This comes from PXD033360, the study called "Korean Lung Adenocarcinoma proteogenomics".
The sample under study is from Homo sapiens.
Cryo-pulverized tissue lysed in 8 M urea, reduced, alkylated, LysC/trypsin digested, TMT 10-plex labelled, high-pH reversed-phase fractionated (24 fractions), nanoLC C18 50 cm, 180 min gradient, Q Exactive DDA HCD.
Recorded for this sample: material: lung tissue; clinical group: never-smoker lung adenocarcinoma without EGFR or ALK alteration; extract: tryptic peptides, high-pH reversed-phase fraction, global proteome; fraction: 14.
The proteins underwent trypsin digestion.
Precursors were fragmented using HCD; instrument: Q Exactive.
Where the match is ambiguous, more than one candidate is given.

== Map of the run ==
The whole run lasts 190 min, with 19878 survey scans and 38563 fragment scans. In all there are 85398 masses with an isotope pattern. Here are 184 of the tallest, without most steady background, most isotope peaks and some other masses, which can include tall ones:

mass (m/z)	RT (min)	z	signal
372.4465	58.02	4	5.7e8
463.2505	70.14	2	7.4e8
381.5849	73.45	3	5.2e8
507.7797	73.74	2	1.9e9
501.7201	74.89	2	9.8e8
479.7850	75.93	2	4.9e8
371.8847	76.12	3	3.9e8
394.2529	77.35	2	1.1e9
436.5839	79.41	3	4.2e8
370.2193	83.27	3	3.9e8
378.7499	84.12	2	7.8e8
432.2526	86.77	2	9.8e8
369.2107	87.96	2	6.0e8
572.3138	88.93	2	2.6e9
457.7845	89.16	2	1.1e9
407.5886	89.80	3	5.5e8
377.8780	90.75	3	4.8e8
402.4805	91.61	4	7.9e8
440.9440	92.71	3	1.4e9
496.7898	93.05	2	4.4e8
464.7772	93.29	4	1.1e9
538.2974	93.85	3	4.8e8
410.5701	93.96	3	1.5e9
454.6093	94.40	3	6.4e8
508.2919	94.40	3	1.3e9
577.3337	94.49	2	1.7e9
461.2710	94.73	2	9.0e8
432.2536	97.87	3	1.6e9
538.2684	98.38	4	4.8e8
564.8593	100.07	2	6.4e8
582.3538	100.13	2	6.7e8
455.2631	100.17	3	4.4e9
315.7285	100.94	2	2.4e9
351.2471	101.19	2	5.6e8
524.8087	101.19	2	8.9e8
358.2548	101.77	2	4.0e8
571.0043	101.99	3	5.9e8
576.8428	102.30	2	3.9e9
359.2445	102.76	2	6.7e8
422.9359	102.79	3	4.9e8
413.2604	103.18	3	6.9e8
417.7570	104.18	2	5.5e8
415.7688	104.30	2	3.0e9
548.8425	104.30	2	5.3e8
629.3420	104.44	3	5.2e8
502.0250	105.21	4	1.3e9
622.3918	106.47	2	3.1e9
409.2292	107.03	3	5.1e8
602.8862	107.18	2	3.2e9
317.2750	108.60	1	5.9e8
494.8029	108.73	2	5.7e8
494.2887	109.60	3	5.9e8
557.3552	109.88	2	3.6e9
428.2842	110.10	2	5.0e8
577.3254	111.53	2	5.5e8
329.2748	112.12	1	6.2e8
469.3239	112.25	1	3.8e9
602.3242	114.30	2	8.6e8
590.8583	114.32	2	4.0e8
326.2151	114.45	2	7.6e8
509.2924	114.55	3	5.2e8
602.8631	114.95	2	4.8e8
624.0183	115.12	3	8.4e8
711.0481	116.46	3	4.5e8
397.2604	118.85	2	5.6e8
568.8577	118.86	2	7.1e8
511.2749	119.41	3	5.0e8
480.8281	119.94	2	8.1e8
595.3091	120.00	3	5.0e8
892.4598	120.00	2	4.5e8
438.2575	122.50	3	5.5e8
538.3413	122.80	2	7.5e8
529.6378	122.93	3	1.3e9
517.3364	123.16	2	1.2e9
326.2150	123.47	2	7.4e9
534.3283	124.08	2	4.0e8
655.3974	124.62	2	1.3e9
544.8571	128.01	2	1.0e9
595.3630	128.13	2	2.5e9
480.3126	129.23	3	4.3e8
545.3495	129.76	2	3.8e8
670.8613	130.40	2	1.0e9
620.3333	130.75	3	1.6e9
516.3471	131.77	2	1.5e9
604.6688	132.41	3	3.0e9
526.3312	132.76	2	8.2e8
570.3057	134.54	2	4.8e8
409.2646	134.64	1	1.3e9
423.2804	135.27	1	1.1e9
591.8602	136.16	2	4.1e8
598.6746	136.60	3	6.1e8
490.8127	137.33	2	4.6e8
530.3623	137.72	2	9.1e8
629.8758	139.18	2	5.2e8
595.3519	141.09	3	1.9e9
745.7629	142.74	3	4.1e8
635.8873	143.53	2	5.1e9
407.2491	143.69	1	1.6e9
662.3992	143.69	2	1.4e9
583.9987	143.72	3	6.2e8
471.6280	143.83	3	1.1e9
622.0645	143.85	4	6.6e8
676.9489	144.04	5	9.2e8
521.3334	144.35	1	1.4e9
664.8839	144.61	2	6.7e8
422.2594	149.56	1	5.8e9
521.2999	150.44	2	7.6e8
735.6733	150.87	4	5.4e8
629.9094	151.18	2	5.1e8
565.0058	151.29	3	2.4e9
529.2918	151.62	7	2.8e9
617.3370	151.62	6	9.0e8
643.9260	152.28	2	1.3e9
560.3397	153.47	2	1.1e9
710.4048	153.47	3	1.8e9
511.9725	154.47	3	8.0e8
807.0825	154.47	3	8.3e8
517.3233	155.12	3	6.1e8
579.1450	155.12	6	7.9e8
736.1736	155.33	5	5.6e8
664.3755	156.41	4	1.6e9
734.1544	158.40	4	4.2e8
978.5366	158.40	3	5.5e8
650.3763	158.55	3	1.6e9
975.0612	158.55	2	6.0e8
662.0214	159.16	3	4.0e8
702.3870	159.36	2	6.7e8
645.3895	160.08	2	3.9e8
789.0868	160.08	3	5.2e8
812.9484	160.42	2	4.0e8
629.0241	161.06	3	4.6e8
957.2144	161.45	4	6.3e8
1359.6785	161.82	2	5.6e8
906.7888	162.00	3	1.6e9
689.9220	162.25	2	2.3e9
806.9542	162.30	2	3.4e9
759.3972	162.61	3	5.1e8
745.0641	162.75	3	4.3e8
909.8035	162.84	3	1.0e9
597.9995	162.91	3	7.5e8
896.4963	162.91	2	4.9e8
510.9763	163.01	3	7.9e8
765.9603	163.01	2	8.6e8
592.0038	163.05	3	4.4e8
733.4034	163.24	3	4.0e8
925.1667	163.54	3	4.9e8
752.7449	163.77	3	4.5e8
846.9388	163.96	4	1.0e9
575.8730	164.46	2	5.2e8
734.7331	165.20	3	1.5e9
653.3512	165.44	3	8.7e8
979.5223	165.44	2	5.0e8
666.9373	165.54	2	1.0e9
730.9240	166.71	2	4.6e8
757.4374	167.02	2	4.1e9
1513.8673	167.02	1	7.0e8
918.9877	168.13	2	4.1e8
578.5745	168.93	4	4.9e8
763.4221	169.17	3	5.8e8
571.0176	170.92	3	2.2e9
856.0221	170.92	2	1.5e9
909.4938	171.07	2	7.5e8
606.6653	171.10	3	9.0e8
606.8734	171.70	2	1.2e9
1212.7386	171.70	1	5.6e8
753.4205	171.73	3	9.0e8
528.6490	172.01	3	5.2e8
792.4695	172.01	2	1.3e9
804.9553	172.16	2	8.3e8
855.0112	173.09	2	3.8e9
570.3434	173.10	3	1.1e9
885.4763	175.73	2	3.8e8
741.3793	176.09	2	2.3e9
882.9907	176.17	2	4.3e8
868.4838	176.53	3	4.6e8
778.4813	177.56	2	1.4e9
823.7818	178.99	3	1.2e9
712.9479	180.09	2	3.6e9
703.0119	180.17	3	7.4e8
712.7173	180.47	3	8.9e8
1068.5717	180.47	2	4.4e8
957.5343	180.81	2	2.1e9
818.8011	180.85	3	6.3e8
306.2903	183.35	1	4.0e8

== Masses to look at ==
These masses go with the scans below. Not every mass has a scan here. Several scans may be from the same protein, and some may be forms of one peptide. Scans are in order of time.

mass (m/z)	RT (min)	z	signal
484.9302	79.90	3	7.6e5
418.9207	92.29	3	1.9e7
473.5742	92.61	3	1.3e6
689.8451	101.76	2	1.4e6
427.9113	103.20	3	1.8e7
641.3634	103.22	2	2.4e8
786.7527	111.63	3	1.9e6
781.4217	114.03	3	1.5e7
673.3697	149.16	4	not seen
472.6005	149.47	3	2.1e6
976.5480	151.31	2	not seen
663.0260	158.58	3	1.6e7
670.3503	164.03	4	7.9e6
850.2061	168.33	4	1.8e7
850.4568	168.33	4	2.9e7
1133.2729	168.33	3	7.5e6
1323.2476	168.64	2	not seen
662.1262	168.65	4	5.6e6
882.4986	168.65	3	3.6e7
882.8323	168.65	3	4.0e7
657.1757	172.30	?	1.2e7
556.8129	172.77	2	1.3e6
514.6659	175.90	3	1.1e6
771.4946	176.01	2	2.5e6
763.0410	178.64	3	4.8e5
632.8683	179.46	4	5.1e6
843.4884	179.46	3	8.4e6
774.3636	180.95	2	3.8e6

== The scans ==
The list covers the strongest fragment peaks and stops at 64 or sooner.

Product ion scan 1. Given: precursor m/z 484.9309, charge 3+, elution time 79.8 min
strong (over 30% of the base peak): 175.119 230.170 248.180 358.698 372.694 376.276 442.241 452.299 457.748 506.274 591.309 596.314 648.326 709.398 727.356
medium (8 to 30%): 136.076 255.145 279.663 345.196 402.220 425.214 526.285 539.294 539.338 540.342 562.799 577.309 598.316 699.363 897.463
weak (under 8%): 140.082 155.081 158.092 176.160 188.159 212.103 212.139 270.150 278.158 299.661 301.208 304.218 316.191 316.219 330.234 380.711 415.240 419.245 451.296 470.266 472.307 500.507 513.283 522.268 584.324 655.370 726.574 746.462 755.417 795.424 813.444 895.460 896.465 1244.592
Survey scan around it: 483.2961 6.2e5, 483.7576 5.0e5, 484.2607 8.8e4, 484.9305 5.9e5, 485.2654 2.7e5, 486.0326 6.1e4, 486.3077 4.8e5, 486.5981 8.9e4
Annotated peaks: 155.081: int. GP, 158.092: y1-NH3, 175.119: y1, 230.170: tag ion, 255.145: y2-NH3, 270.150: y5++, 279.663: b3++, 299.661: b4-NH3++, 372.694: b5++, 402.220: b2, 425.214: y4-NH3, 442.241: y4, 457.748: b7++, 506.274: b8++, 522.268: y5-NH3, 526.285: y10++, 539.294: y5, 562.799: b9++, 591.309: b10++, 596.314: y6, 598.316: b4-NH3, 709.398: y7, 727.356: b5-NH3, 895.460: y9, 896.465: y9 isotope, 897.463: b7-NH3
Candidate: [+229.1629]-GDRGEIGPP[+15.9949]GPR [probable, 90%]
Protein: Collagen alpha-1(V) chain (COL5A1, P20908)

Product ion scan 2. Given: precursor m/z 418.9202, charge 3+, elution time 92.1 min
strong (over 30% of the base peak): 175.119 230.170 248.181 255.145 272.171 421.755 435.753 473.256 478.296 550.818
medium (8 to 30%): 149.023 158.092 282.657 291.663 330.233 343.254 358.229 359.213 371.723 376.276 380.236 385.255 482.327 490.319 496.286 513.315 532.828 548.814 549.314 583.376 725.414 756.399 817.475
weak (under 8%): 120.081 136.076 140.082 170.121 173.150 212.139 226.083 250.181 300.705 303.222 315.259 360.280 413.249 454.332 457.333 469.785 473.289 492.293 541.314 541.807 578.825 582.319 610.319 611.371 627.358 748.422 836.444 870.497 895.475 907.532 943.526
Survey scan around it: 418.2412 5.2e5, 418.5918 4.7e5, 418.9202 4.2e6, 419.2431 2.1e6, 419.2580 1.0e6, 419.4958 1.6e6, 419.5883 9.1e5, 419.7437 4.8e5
Annotated peaks: 158.092: y1-NH3, 175.119: y1, 230.170: tag ion, 250.181: b2++, 255.145: y2-NH3, 272.171: y2, 315.259: a1, 343.254: b1, 371.723: b4++, 385.255: y3, 413.249: prec-NH3+++, 435.753: b5++, 482.327: b2-NH3, 492.293: b6++, 496.286: y4-NH3, 513.315: y4, 611.371: b3-NH3, 627.358: y5, 725.414: b4-NH3, 756.399: y6, 870.497: b5, 895.475: y7-NH3
Candidate: [+229.1629]-LRENQLPR [confident, 99%]
Protein: DNA-directed RNA polymerases I, II, and III subunit RPABC1 (POLR2E, P19388)

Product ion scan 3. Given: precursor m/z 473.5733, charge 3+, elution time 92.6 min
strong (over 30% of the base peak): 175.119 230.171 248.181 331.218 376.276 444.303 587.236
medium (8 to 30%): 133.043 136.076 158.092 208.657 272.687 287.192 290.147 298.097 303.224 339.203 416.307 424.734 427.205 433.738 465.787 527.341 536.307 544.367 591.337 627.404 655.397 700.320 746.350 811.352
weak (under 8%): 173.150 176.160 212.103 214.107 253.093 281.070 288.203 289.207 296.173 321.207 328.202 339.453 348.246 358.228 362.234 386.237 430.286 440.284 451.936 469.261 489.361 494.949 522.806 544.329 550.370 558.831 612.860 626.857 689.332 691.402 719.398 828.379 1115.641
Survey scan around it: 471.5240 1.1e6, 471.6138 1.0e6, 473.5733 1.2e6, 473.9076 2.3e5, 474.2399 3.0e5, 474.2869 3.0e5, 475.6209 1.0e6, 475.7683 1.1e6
Annotated peaks: 133.043: Imm-C(cam), 158.092: y1-NH3, 175.119: y1, 214.107: y3++, 230.171: tag ion, 290.147: y2, 303.224: a1, 331.218: b1, 416.307: a2, 427.205: y3, 444.303: b2, 527.341: b3-CH4SO, 587.236: y4, 591.337: b3, 655.397: b4-CH4SO, 691.402: a4, 700.320: y5, 719.398: b4, 811.352: y6-NH3, 828.379: y6
Candidate: [+229.1629]-TIM[+15.9949]QLC[+57.0215]HDR [confident, 99%]
Protein: DNA-directed RNA polymerases I, II, and III subunit RPABC1 (POLR2E, P19388)

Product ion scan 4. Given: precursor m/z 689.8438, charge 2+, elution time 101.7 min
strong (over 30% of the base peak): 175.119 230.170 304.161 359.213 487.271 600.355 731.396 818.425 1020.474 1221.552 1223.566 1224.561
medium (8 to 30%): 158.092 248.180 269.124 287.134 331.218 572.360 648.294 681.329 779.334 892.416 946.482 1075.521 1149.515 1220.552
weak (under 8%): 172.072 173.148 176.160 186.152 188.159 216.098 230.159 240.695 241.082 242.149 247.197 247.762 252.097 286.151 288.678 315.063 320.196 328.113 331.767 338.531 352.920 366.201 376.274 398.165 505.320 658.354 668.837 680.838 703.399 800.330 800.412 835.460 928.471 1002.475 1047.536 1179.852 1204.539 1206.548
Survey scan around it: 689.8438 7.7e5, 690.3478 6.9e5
Annotated peaks: 158.092: y1-NH3, 175.119: y1, 216.098: int. SQ, 230.170: tag ion, 242.149: int. QL, 286.151: y2-H2O, 287.134: y2-NH3, 304.161: y2, 331.218: a1, 359.213: b1, 487.271: b2, 572.360: a3, 600.355: b3, 648.294: y5, 680.838: prec-H2O++, 681.329: prec-NH3++, 703.399: a4, 731.396: b4, 779.334: y6, 800.412: b5-H2O, 818.425: b5, 892.416: y7, 928.471: b6-H2O, 946.482: b6, 1002.475: y8-H2O, 1020.474: y8, 1047.536: a7, 1075.521: b7
Candidate: [+229.1629]-EQLMSQEER [confident, 99%]
Protein: Guanine nucleotide-binding protein-like 1 (GNL1, P36915)

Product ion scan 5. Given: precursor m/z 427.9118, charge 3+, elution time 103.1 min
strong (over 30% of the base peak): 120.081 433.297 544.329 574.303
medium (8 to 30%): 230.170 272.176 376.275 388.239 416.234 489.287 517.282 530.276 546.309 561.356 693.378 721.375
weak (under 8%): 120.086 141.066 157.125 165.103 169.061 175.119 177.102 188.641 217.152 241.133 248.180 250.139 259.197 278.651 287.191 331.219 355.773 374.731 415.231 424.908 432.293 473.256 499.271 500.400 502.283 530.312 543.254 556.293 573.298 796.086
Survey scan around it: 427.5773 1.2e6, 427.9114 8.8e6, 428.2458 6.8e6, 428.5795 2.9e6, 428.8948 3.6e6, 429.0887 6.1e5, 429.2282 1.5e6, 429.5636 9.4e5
Annotated peaks: 120.081: Imm-F, 188.641: y1++, 217.152: y2++, 230.170: tag ion, 259.197: a1, 287.191: b1, 376.275: y1, 388.239: a2, 416.234: b2, 433.297: y2, 489.287: a3, 499.271: b3-H2O, 517.282: b3, 544.329: y3-NH3, 546.309: a4, 556.293: b4-H2O, 561.356: y3, 574.303: b4, 693.378: a5, 721.375: b5
Candidate: [+229.1629]-GETGFQGK[+229.1629] [confident, 99%]
Protein: Collagen alpha-1(V) chain (COL5A1, P20908) (or a close relative)

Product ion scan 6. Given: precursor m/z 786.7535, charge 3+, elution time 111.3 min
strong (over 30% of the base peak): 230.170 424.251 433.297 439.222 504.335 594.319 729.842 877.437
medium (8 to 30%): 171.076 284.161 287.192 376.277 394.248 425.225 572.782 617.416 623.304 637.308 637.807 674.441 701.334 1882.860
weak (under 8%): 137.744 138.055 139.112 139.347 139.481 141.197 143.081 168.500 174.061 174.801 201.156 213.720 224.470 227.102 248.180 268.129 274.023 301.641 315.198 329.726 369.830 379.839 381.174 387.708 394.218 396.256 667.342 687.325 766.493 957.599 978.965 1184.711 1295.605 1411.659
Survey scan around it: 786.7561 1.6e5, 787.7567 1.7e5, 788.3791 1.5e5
Annotated peaks: 143.081: int. P[+15.9949]G-CO, 171.076: int. P[+15.9949]G, 227.102: int. P[+15.9949]P[+15.9949], 230.170: tag ion, 268.129: int. P[+15.9949]GP, 284.161: int. GLP[+15.9949], 287.192: b1, 376.277: y1, 381.174: int. P[+15.9949]P[+15.9949]GP, 394.248: y6++, 396.256: a2, 424.251: b2, 433.297: y2, 439.222: b7++, 504.335: y3, 572.782: b10++, 594.319: b4, 617.416: y4, 637.308: b11++, 637.807: b11++ isotope, 674.441: y5, 701.334: b12++, 729.842: b13++, 877.437: b7, 957.599: y8
Candidate: [+229.1629]-GHP[+15.9949]GP[+15.9949]P[+15.9949]GPP[+15.9949]GEQGLP[+15.9949]GLAGK[+229.1629] [likely, 70%]
Protein: Collagen alpha-1(V) chain (COL5A1, P20908), if the peptide is right

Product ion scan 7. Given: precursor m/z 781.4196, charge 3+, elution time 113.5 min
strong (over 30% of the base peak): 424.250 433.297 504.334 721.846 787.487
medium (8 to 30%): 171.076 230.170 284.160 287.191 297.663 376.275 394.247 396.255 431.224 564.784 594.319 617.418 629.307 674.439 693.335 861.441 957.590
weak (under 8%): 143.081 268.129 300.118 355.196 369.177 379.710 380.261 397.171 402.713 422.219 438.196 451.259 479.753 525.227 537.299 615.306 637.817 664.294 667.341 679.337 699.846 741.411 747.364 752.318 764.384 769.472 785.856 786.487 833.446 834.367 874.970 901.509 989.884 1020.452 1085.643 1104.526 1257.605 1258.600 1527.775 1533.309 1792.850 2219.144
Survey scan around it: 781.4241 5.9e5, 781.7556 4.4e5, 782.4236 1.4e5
Annotated peaks: 143.081: int. P[+15.9949]G-CO, 171.076: int. P[+15.9949]G, 230.170: tag ion, 268.129: int. P[+15.9949]GP, 284.160: int. GLP[+15.9949], 287.191: b1, 297.663: b4++, 300.118: int. P[+15.9949]GE, 355.196: int. P[+15.9949]GLA, 376.275: y1, 394.247: y6++, 396.255: a2, 397.171: int. PP[+15.9949]GE, 402.713: b6++, 422.219: b7-H2O++, 424.250: b2, 431.224: b7++, 433.297: y2, 438.196: int. P[+15.9949]GPP[+15.9949]G, 479.753: b8++, 504.334: y3, 525.227: int. PP[+15.9949]GEQ, 537.299: b3, 564.784: b10++, 594.319: b4, 617.418: y4, 629.307: b11++, 674.439: y5, 693.335: b12++, 721.846: b13++, 741.411: y13++, 787.487: y6, 833.446: a7, 861.441: b7, 874.970: y16++, 957.590: y8, 1085.643: y9, 1257.605: b11, 1258.600: b11 isotope
Candidate: [+229.1629]-GHP[+15.9949]GPP[+15.9949]GPP[+15.9949]GEQGLP[+15.9949]GLAGK[+229.1629] [likely, 70%]
Protein: Collagen alpha-1(V) chain (COL5A1, P20908), if the peptide is right

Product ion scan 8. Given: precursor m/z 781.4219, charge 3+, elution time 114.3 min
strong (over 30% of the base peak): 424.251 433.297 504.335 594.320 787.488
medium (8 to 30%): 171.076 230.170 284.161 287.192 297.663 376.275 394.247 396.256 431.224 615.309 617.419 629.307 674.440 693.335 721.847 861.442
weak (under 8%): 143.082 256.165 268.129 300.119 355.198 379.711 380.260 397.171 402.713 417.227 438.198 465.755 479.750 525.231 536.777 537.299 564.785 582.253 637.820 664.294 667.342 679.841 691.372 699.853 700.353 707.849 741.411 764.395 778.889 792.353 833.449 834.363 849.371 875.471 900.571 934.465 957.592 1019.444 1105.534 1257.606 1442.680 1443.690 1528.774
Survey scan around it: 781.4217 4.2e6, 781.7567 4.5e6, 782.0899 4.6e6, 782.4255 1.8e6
Annotated peaks: 143.082: int. P[+15.9949]G-CO, 171.076: int. P[+15.9949]G, 230.170: tag ion, 268.129: int. P[+15.9949]GP, 284.161: int. GLP[+15.9949], 287.192: b1, 297.663: b4++, 300.119: int. P[+15.9949]GE, 355.198: int. P[+15.9949]GLA, 376.275: y1, 394.247: y6++, 396.256: a2, 397.171: int. PP[+15.9949]GE, 402.713: b6++, 424.251: b2, 431.224: b7++, 433.297: y2, 438.198: int. P[+15.9949]GPP[+15.9949]G, 479.750: b8++, 504.335: y3, 525.231: int. PP[+15.9949]GEQ, 537.299: b3, 564.785: b10++, 582.253: int. PP[+15.9949]GEQG, 594.320: b4, 617.419: y4, 629.307: b11++, 674.440: y5, 691.372: b5, 693.335: b12++, 721.847: b13++, 741.411: y13++, 787.488: y6, 833.449: a7, 861.442: b7, 900.571: y7, 957.592: y8, 1257.606: b11, 1442.680: b13, 1443.690: b13 isotope
Candidate: [+229.1629]-GHP[+15.9949]GPP[+15.9949]GPP[+15.9949]GEQGLP[+15.9949]GLAGK[+229.1629] [likely, 75%]
Protein: Collagen alpha-1(V) chain (COL5A1, P20908), if the peptide is right

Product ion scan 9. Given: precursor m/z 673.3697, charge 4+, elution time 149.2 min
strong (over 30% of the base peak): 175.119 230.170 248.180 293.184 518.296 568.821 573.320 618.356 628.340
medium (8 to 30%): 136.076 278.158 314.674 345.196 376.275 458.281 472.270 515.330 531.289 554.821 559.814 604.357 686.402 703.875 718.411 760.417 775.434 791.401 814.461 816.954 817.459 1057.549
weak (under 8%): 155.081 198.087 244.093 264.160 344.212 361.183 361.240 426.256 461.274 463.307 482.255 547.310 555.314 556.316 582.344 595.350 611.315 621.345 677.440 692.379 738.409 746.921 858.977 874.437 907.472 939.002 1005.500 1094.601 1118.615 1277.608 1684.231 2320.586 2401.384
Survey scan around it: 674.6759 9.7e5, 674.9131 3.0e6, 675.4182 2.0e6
Annotated peaks: 175.119: y1, 230.170: tag ion, 344.212: b1, 472.270: b2, 515.330: y4, 547.310: y9-H2O++, 555.314: b3-H2O, 556.316: y9++, 573.320: b3, 686.402: b4, 703.875: y12++, 760.417: y13++, 814.461: b5, 816.954: y14++, 817.459: y14++ isotope, 1057.549: b7, 1094.601: y9-NH3
Candidate: [+229.1629]-NQTLQNEILGHTPRVEDVLQR as its M+1 isotope [confident, 99%]
Protein: Spectrin beta chain, erythrocytic (SPTB, P11277)

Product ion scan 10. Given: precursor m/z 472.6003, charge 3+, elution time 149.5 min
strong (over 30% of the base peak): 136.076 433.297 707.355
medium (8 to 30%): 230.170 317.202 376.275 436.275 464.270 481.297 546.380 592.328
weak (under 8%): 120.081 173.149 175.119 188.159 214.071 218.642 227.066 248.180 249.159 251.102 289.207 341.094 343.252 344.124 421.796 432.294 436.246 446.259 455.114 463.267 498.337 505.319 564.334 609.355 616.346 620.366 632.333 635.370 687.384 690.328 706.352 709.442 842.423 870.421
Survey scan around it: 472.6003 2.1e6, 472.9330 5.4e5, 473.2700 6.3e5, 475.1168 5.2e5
Annotated peaks: 120.081: Imm-F, 136.076: Imm-Y, 230.170: tag ion, 289.207: a1, 317.202: b1, 376.275: y1, 433.297: y2, 436.275: a2, 446.259: b2-H2O, 464.270: b2, 546.380: y3, 564.334: a3, 592.328: b3, 690.328: b4-NH3, 707.355: b4, 709.442: y4, 842.423: a5, 870.421: b5
Candidate: [+229.1629]-SFQDYLGK[+229.1629] [probable, 90%]
Protein: Guanine nucleotide-binding protein-like 1 (GNL1, P36915)

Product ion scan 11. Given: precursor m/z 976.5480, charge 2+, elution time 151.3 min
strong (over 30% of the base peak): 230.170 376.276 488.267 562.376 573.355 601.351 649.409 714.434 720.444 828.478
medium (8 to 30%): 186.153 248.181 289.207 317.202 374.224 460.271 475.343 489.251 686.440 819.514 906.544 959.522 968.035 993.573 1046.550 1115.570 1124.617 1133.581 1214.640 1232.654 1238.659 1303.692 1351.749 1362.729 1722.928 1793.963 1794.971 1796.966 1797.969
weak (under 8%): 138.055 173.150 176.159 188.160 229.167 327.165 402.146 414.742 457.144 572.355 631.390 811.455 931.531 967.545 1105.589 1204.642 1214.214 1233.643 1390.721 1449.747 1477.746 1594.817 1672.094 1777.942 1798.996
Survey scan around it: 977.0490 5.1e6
Annotated peaks: 230.170: tag ion, 289.207: a1, 317.202: b1, 374.224: b2, 376.276: y1, 460.271: a3, 475.343: y2, 488.267: b3, 562.376: y3, 573.355: a4, 601.351: b4, 649.409: y4, 686.440: a5, 714.434: b5, 720.444: y5, 811.455: b6-NH3, 819.514: y6, 828.478: b6, 906.544: y7, 959.522: b7, 967.545: prec-H2O++, 968.035: prec-NH3++, 993.573: y8, 1046.550: b8, 1105.589: a9, 1115.570: b9-H2O, 1124.617: y9, 1133.581: b9, 1214.640: b10-H2O, 1232.654: b10, 1238.659: y10, 1303.692: b11, 1351.749: y11, 1362.729: a12, 1390.721: b12, 1449.747: a13, 1477.746: b13
Candidate: [+229.1629]-SGNIINMSSVASSVK[+229.1629] [confident, 99%]
Protein: Dehydrogenase/reductase SDR family member 6 (BDH2, Q9BUT1)

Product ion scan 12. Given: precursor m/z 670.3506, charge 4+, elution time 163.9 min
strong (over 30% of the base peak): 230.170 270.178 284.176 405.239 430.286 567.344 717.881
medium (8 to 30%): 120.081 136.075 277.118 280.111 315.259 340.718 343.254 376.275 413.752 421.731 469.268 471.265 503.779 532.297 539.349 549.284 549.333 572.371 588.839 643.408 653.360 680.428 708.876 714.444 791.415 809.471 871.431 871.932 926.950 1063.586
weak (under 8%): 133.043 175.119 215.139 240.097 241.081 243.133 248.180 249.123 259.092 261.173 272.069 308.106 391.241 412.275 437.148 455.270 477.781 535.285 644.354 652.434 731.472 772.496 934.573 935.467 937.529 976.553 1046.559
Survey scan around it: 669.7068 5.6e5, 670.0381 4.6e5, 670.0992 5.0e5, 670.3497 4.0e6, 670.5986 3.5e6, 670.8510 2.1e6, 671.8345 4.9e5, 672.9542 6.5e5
Annotated peaks: 120.081: Imm-F, 133.043: Imm-C(cam), 215.139: int. LE-CO, 230.170: tag ion, 241.081: int. EE-H2O, 243.133: int. LE, 249.123: int. FE-CO, 259.092: int. EE, 277.118: int. FE, 280.111: int. C[+57.0215]F-CO, 284.176: b3++, 308.106: int. C[+57.0215]F, 315.259: a1, 340.718: b4++, 343.254: b1, 376.275: y1, 405.239: b5++, 412.275: b2-H2O, 430.286: b2, 437.148: int. C[+57.0215]FE, 469.268: b6++, 532.297: y8++, 539.349: a3, 549.284: b7++, 549.333: b3-H2O, 567.344: b3, 572.371: y3-NH3, 588.839: y9++, 643.408: y4-NH3, 644.354: y10-H2O++, 652.434: a4, 653.360: y10++, 680.428: b4, 708.876: y11-H2O++, 714.444: y5-NH3, 717.881: y11++, 731.472: y5, 791.415: y12++, 809.471: b5, 871.431: y13++, 871.932: y13++ isotope, 926.950: y14-NH3++, 935.467: y14++, 937.529: b6, 976.553: y7, 1046.559: y8-NH3, 1063.586: y8
Candidate: [+229.1629]-ISHLEQC[+57.0215]FEELSNMAAGRK[+229.1629] [confident, 99%]
Protein: Spectrin beta chain, erythrocytic (SPTB, P11277)

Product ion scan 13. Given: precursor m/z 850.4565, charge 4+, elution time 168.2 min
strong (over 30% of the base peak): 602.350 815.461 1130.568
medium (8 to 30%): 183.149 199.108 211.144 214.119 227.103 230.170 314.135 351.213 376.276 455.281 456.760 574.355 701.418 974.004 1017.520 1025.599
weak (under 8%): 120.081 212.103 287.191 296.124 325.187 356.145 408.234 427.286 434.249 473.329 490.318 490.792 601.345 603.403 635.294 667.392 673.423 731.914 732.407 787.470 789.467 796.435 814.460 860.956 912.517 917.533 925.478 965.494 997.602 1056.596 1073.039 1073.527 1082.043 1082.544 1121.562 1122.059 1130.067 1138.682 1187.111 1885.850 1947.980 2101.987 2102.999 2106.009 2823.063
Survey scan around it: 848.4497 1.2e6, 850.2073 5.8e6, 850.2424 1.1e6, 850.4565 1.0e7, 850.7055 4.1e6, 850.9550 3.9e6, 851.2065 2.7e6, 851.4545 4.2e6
Annotated peaks: 120.081: Imm-F, 183.149: int. PL-CO, 199.108: int. PE-CO, 211.144: int. PL, 212.103: int. NP, 214.119: int. VN, 227.103: int. PE, 230.170: tag ion, 287.191: b1, 296.124: int. PES-H2O, 314.135: int. PES, 325.187: int. NPL, 356.145: int. PEE, 376.276: y1, 427.286: a3, 455.281: b3, 490.318: y2, 574.355: a4, 602.350: b4, 603.403: y3, 667.392: y9++, 673.423: a5, 701.418: b5, 731.914: y10++, 787.470: a6, 789.467: y5, 796.435: y11++, 815.461: b6, 860.956: y12++, 912.517: b7, 917.533: y6, 925.478: y13++, 965.494: y14-NH3++, 974.004: y14++, 997.602: a8, 1017.520: y15++, 1025.599: b8, 1056.596: y7-NH3, 1073.039: y16-H2O++, 1073.527: y16-NH3++, 1082.043: y16++, 1082.544: y16++ isotope, 1121.562: y17-H2O++, 1122.059: y17-NH3++, 1130.568: y17++, 1138.682: b9, 1187.111: y18++
Candidate: [+229.1629]-GPAFVNPLIPESPEEEELFRQGELNK[+229.1629] as its M+1 isotope [confident, 99%]
Protein: Acyl-coenzyme A thioesterase 9, mitochondrial (ACOT9, Q9Y305)

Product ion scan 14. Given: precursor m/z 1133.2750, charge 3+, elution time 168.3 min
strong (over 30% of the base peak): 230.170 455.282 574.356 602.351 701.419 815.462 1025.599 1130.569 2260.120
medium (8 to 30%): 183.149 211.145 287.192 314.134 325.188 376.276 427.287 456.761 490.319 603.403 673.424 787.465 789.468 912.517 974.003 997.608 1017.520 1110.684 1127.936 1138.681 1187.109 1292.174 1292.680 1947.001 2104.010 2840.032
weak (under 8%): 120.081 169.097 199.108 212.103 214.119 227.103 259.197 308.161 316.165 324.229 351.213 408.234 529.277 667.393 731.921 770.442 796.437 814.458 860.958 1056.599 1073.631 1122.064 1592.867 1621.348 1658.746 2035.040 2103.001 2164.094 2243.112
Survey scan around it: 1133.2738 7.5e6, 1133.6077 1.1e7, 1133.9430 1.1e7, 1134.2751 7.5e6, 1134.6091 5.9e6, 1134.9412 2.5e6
Annotated peaks: 120.081: Imm-F, 169.097: int. PA, 183.149: int. PL-CO, 199.108: int. PE-CO, 211.145: int. PL, 212.103: int. NP, 214.119: int. VN, 227.103: int. PE, 230.170: tag ion, 259.197: a1, 287.192: b1, 314.134: int. PES, 316.165: int. PAF, 324.229: int. PLI, 325.188: int. NPL, 376.276: y1, 427.287: a3, 455.282: b3, 490.319: y2, 529.277: int. PAFVN, 574.356: a4, 602.351: b4, 603.403: y3, 667.393: y9++, 673.424: a5, 701.419: b5, 731.921: y10++, 787.465: a6, 789.468: y5, 796.437: y11++, 815.462: b6, 860.958: y12++, 912.517: b7, 974.003: y14++, 997.608: a8, 1017.520: y15++, 1025.599: b8, 1056.599: y7-NH3, 1073.631: y7, 1110.684: a9, 1122.064: y17-NH3++, 1130.569: y17++, 1138.681: b9, 1187.109: y18++, 1292.174: y20++, 1292.680: y20++ isotope, 1947.001: y14, 2243.112: y17-NH3, 2260.120: y17
Candidate: [+229.1629]-GPAFVNPLIPESPEEEELFRQGELNK[+229.1629] [confident, 99%]
Protein: Acyl-coenzyme A thioesterase 9, mitochondrial (ACOT9, Q9Y305)

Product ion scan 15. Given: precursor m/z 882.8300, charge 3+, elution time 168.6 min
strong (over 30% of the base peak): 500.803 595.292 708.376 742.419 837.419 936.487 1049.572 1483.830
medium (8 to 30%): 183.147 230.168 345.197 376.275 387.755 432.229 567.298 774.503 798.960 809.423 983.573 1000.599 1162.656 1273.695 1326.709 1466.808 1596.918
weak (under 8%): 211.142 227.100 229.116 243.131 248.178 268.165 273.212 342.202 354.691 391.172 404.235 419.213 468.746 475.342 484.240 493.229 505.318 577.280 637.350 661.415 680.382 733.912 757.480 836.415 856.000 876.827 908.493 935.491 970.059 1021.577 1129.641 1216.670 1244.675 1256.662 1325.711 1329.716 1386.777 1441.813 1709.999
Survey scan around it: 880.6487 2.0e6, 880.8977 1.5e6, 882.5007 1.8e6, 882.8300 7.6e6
Annotated peaks: 183.147: int. LP-CO, 211.142: int. LP, 227.100: int. EP, 229.116: int. EV, 230.168: tag ion, 243.131: int. IE, 268.165: int. PLG, 342.202: int. IEV, 345.197: b1, 376.275: y1, 387.755: y4++, 404.235: a2, 432.229: b2, 484.240: int. PLGSE, 493.229: int. SYIE, 500.803: y6++, 505.318: y2, 567.298: a3, 577.280: b3-H2O, 595.292: b3, 637.350: y9++, 661.415: y3, 680.382: a4, 708.376: b4, 733.912: y11-NH3++, 742.419: y11++, 757.480: y4-NH3, 774.503: y4, 798.960: y12++, 809.423: a5, 837.419: b5, 876.827: prec-NH3+++, 908.493: a6, 936.487: b6, 983.573: y6-NH3, 1000.599: y6, 1021.577: a7, 1049.572: b7, 1129.641: y7, 1162.656: b8, 1216.670: y8, 1256.662: y9-NH3, 1273.695: y9, 1386.777: y10, 1466.808: y11-NH3, 1483.830: y11, 1596.918: y12, 1709.999: y13
Candidate: [+229.1629]-DSYIEVLLPLGSEPELREK[+229.1629] as its M+1 isotope [confident, 99%]
Protein: Acyl-coenzyme A thioesterase 9, mitochondrial (ACOT9, Q9Y305)

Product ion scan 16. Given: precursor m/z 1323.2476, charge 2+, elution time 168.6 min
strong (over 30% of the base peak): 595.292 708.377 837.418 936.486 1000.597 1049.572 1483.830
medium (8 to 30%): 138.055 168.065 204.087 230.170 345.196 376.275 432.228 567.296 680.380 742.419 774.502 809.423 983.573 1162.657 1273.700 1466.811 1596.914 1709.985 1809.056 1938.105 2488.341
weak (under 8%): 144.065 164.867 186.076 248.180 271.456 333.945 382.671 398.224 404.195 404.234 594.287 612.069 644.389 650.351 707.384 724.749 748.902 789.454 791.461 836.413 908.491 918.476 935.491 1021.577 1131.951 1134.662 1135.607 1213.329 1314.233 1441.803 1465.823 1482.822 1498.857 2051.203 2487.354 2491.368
Annotated peaks: 230.170: tag ion, 345.196: b1, 376.275: y1, 404.234: a2, 432.228: b2, 567.296: a3, 595.292: b3, 644.389: y3-NH3, 680.380: a4, 708.377: b4, 742.419: y11++, 774.502: y4, 809.423: a5, 837.418: b5, 908.491: a6, 918.476: b6-H2O, 936.486: b6, 983.573: y6-NH3, 1000.597: y6, 1021.577: a7, 1049.572: b7, 1134.662: a8, 1135.607: b18++, 1162.657: b8, 1273.700: y9, 1314.233: prec-H2O++, 1465.823: y11-H2O, 1466.811: y11-NH3, 1483.830: y11, 1596.914: y12, 1709.985: y13, 1809.056: y14, 1938.105: y15, 2051.203: y16
Candidate: [+229.1629]-DSYIEVLLPLGSEPELREK[+229.1629] [confident, 99%]
Protein: Acyl-coenzyme A thioesterase 9, mitochondrial (ACOT9, Q9Y305)

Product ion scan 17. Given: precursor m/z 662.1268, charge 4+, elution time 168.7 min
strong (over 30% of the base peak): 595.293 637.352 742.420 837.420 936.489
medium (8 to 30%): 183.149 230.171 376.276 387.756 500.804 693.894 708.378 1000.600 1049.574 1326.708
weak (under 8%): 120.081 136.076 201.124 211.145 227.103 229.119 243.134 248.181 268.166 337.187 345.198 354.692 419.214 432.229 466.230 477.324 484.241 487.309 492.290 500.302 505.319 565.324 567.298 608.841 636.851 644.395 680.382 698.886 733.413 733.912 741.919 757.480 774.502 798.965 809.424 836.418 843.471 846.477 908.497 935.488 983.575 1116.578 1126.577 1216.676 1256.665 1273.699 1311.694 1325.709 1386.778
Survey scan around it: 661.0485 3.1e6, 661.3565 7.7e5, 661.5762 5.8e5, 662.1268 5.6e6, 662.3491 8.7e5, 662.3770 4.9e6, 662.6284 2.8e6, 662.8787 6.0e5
The same neutral mass as scan 16, at another charge and at about the same time. Shared peaks include that scan's b5, b6, b7, y1, y4, y6, y9 and y11++.
Annotated peaks: 136.076: Imm-Y, 183.149: int. LP-CO, 201.124: int. EV-CO, 211.145: int. LP, 227.103: int. EP, 229.119: int. EV, 230.171: tag ion, 243.134: int. IE, 268.166: int. PLG, 345.198: b1, 376.276: y1, 387.756: y4++, 432.229: b2, 484.241: int. PLGSE, 487.309: y2-H2O, 492.290: y6-NH3++, 500.804: y6++, 505.319: y2, 565.324: y7++, 567.298: a3, 595.293: b3, 608.841: y8++, 637.352: y9++, 644.395: y3-NH3, 680.382: a4, 693.894: y10++, 708.378: b4, 733.413: y11-H2O++, 733.912: y11-NH3++, 742.420: y11++, 757.480: y4-NH3, 774.502: y4, 798.965: y12++, 809.424: a5, 837.420: b5, 908.497: a6, 936.489: b6, 983.575: y6-NH3, 1000.600: y6, 1049.574: b7, 1216.676: y8, 1256.665: y9-NH3, 1273.699: y9, 1386.778: y10
Candidate: [+229.1629]-DSYIEVLLPLGSEPELREK[+229.1629] [confident, 99%]
Protein: Acyl-coenzyme A thioesterase 9, mitochondrial (ACOT9, Q9Y305)

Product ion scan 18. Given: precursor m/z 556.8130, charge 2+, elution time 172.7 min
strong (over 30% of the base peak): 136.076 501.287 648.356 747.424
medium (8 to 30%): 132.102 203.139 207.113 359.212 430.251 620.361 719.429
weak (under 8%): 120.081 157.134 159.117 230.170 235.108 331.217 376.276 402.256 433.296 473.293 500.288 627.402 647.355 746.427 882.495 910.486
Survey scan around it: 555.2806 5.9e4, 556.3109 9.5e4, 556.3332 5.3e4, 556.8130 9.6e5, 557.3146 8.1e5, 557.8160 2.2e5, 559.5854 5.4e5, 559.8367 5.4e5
Annotated peaks: 120.081: Imm-F, 132.102: y1, 136.076: Imm-Y, 203.139: y2, 207.113: int. YA-CO, 230.170: tag ion, 235.108: int. YA, 331.217: a1, 359.212: b1, 402.256: a2, 430.251: b2, 473.293: a3, 501.287: b3, 620.361: a4, 648.356: b4, 719.429: a5, 747.424: b5, 882.495: a6, 910.486: b6
Candidate: [+229.1629]-EAAFVYAI [confident, 99%]
Protein: Protein Wnt-2b (WNT2B, Q93097) (or a close relative)

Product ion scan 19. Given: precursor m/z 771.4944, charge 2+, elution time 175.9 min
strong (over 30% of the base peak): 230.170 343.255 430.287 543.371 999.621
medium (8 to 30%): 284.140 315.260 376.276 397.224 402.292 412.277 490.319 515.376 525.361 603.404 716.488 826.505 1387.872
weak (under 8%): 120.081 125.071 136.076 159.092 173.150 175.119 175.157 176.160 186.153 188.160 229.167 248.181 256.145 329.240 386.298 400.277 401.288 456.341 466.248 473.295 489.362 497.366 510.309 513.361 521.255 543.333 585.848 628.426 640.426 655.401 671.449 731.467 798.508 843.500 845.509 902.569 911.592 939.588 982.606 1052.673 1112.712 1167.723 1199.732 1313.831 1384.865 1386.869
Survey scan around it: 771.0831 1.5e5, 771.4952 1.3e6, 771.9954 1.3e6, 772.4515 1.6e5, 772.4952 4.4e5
Annotated peaks: 159.092: Imm-W, 230.170: tag ion, 256.145: int. PW-CO, 284.140: int. PW, 315.260: a1, 343.255: b1, 376.276: y1, 397.224: int. LPW, 402.292: a2, 412.277: b2-H2O, 430.287: b2, 473.295: y2-NH3, 490.319: y2, 510.309: int. LPWL, 515.376: a3, 525.361: b3-H2O, 543.371: b3, 603.404: y3, 640.426: b4, 716.488: y4, 798.508: a5, 826.505: b5, 902.569: y5, 911.592: a6, 939.588: b6, 999.621: y6, 1052.673: b7, 1112.712: y7, 1199.732: y8
Candidate: [+229.1629]-LSLPWLLNK[+229.1629] [confident, 99%]
Protein: Plexin-A1 (PLXNA1, Q9UIW2)

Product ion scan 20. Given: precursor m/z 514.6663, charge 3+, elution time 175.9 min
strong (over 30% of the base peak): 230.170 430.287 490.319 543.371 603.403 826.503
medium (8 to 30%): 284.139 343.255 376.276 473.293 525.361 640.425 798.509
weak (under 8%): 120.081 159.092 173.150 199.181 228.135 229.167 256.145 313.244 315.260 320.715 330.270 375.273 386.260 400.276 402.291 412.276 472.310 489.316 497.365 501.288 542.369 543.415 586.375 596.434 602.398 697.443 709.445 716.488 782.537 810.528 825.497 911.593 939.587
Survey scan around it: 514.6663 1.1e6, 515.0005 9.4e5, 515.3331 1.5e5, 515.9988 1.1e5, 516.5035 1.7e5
Same neutral mass as scan 19, in a different charge state and at about the same time. Shared peaks include scan 19's b3, b4, b5, b6, y1, y2, y3 and y4.
Annotated peaks: 159.092: Imm-W, 228.135: int. LN, 230.170: tag ion, 256.145: int. PW-CO, 284.139: int. PW, 315.260: a1, 343.255: b1, 376.276: y1, 402.291: a2, 412.276: b2-H2O, 430.287: b2, 472.310: y2-H2O, 473.293: y2-NH3, 490.319: y2, 525.361: b3-H2O, 543.371: b3, 586.375: y3-NH3, 603.403: y3, 640.425: b4, 716.488: y4, 798.509: a5, 826.503: b5, 911.593: a6, 939.587: b6
Candidate: [+229.1629]-LSLPWLLNK[+229.1629] [confident, 99%]
Protein: Plexin-A1 (PLXNA1, Q9UIW2)

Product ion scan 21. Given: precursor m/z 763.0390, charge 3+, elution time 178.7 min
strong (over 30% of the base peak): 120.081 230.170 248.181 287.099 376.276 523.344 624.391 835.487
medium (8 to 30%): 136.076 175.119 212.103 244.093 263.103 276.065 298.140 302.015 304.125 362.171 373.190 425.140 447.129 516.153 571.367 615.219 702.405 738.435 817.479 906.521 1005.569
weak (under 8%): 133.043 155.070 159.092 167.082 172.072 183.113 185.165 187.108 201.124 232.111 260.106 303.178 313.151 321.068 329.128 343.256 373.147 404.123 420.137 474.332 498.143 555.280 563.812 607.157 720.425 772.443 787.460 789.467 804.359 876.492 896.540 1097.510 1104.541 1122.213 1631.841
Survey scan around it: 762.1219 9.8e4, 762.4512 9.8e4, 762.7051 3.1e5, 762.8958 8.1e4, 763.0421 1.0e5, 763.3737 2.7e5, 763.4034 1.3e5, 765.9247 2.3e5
Annotated peaks: -
Candidate: no reliable match

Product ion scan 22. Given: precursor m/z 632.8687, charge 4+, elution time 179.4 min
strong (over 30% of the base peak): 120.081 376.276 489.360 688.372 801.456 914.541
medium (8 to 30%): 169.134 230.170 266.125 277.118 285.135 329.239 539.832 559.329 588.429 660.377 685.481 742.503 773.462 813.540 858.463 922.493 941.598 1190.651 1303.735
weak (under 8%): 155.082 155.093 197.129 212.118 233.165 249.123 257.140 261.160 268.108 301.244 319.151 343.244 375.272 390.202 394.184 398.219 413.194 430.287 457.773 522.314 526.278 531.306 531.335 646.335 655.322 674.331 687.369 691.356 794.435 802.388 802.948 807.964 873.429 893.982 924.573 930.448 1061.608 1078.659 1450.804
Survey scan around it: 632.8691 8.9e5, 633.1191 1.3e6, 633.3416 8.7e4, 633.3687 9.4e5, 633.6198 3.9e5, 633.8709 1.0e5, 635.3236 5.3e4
Annotated peaks: 120.081: Imm-F, 155.082: int. GP, 169.134: int. PV-CO, 197.129: int. PV, 230.170: tag ion, 233.165: int. LF-CO, 249.123: int. FE-CO, 257.140: int. FH-CO, 261.160: int. LF, 266.125: int. HQ, 277.118: int. FE, 285.135: int. FH, 301.244: a1, 329.239: b1, 343.244: y4++, 376.276: y1, 390.202: int. LFE, 394.184: int. HQAG, 398.219: int. LFH, 413.194: int. FHQ, 430.287: b2, 489.360: y2, 526.278: int. LFHQ, 531.335: a3, 539.832: y8++, 559.329: b3, 588.429: y3, 660.377: a4, 685.481: y4, 688.372: b4, 742.503: y5, 773.462: a5, 794.435: b11++, 801.456: b5, 807.964: y12++, 813.540: y6, 858.463: b12++, 893.982: b13++, 914.541: b6, 922.493: b14++, 924.573: y7-NH3, 941.598: y7, 1061.608: b7, 1078.659: y8, 1190.651: b8, 1303.735: b9, 1450.804: b10
Candidate: [+229.1629]-VTEELLFELFHQAGPVIK[+229.1629] [confident, 99%]
Protein: RNA-binding protein 7 (RBM7, Q9Y580)

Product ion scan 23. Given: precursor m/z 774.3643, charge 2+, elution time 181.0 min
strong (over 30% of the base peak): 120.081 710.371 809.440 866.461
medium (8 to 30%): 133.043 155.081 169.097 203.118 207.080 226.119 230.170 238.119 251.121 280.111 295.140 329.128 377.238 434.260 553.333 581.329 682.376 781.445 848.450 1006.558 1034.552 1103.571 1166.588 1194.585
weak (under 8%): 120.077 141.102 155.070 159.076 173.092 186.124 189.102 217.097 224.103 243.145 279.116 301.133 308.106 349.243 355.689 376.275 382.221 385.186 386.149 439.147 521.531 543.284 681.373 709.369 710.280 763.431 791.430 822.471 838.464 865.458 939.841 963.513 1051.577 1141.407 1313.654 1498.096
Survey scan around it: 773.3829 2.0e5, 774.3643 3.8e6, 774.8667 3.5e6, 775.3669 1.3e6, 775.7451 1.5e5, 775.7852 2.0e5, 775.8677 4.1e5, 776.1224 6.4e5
Annotated peaks: 120.081: Imm-F, 133.043: Imm-C(cam), 141.102: int. PA-CO, 155.081: int. GP, 169.097: int. PA, 207.080: y2, 226.119: int. GPA, 230.170: tag ion, 251.121: int. FM-CO, 279.116: int. FM, 280.111: int. C[+57.0215]F-CO, 308.106: int. C[+57.0215]F, 329.128: int. PAC[+57.0215], 349.243: a1, 377.238: b1, 386.149: int. GPAC[+57.0215], 434.260: b2, 439.147: int. C[+57.0215]FM, 553.333: a3, 581.329: b3, 682.376: a4, 710.371: b4, 781.445: a5, 791.430: b5-H2O, 809.440: b5, 838.464: a6, 848.450: b6-H2O, 866.461: b6, 963.513: b7, 1006.558: a8, 1034.552: b8, 1166.588: a9, 1194.585: b9
Candidate: [+229.1629]-FGFEVGPAC[+57.0215]FMG [confident, 99%]
Protein: Collagen alpha-1(V) chain (COL5A1, P20908)

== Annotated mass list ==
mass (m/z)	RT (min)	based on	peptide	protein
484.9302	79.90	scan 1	[+229.1629]-GDRGEIGPP[+15.9949]GPR	COL5A1
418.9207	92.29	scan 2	[+229.1629]-LRENQLPR	POLR2E
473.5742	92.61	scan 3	[+229.1629]-TIM[+15.9949]QLC[+57.0215]HDR	POLR2E
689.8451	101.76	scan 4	[+229.1629]-EQLMSQEER	GNL1
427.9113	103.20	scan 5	[+229.1629]-GETGFQGK[+229.1629]	COL5A1 (or a close relative)
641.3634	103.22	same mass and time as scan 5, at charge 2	[+229.1629]-GETGFQGK[+229.1629]	COL5A1 (or a close relative)
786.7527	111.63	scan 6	[+229.1629]-GHP[+15.9949]GP[+15.9949]P[+15.9949]GPP[+15.9949]GEQGLP[+15.9949]GLAGK[+229.1629] (uncertain)	COL5A1, if the peptide is right
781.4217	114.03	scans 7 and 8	[+229.1629]-GHP[+15.9949]GPP[+15.9949]GPP[+15.9949]GEQGLP[+15.9949]GLAGK[+229.1629] (uncertain)	COL5A1, if the peptide is right
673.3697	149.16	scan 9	[+229.1629]-NQTLQNEILGHTPRVEDVLQR as its M+1 isotope	SPTB
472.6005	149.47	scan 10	[+229.1629]-SFQDYLGK[+229.1629]	GNL1
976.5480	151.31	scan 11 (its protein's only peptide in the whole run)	[+229.1629]-SGNIINMSSVASSVK[+229.1629]	BDH2 (rests on one peptide)
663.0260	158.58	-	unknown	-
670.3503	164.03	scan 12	[+229.1629]-ISHLEQC[+57.0215]FEELSNMAAGRK[+229.1629]	SPTB
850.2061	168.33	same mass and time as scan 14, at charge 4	[+229.1629]-GPAFVNPLIPESPEEEELFRQGELNK[+229.1629]	ACOT9
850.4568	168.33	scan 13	[+229.1629]-GPAFVNPLIPESPEEEELFRQGELNK[+229.1629] as its M+1 isotope	ACOT9
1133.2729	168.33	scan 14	[+229.1629]-GPAFVNPLIPESPEEEELFRQGELNK[+229.1629]	ACOT9
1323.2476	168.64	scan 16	[+229.1629]-DSYIEVLLPLGSEPELREK[+229.1629]	ACOT9
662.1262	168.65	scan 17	[+229.1629]-DSYIEVLLPLGSEPELREK[+229.1629]	ACOT9
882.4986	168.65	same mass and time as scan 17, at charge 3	[+229.1629]-DSYIEVLLPLGSEPELREK[+229.1629]	ACOT9
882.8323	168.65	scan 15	[+229.1629]-DSYIEVLLPLGSEPELREK[+229.1629] as its M+1 isotope	ACOT9
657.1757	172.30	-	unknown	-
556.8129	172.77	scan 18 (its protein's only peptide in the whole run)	[+229.1629]-EAAFVYAI	WNT2B (or a close relative) (rests on one peptide)
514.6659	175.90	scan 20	[+229.1629]-LSLPWLLNK[+229.1629]	PLXNA1
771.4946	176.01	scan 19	[+229.1629]-LSLPWLLNK[+229.1629]	PLXNA1
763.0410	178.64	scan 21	unknown	-
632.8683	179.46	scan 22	[+229.1629]-VTEELLFELFHQAGPVIK[+229.1629]	RBM7
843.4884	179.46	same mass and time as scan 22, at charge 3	[+229.1629]-VTEELLFELFHQAGPVIK[+229.1629]	RBM7
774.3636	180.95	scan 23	[+229.1629]-FGFEVGPAC[+57.0215]FMG	COL5A1

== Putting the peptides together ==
- Scans 1, 5 and 23: 3 peptides of Collagen alpha-1(V) chain (COL5A1, P20908). These scans cover residues 826-837, 982-989 and 1827-1838 of its 1838 residues. 1 of the peptides could also come from a close relative. Scans 6, 7 and 8 may belong here too.
- Scans 2 and 3: 2 peptides of DNA-directed RNA polymerases I, II, and III subunit RPABC1 (POLR2E, P19388). These scans cover residues 16-24 and 165-172 of its 210 residues.
- Scans 4 and 10: 2 peptides of Guanine nucleotide-binding protein-like 1 (GNL1, P36915). These scans cover residues 142-158 of its 607 residues.
- Scans 9 and 12: 2 peptides of Spectrin beta chain, erythrocytic (SPTB, P11277). These scans cover residues 612-630 and 1520-1540 of its 2137 residues.
- Scans 13, 14, 15, 16 and 17: 2 peptides of Acyl-coenzyme A thioesterase 9, mitochondrial (ACOT9, Q9Y305). These scans cover residues 85-103 and 212-237 of its 439 residues.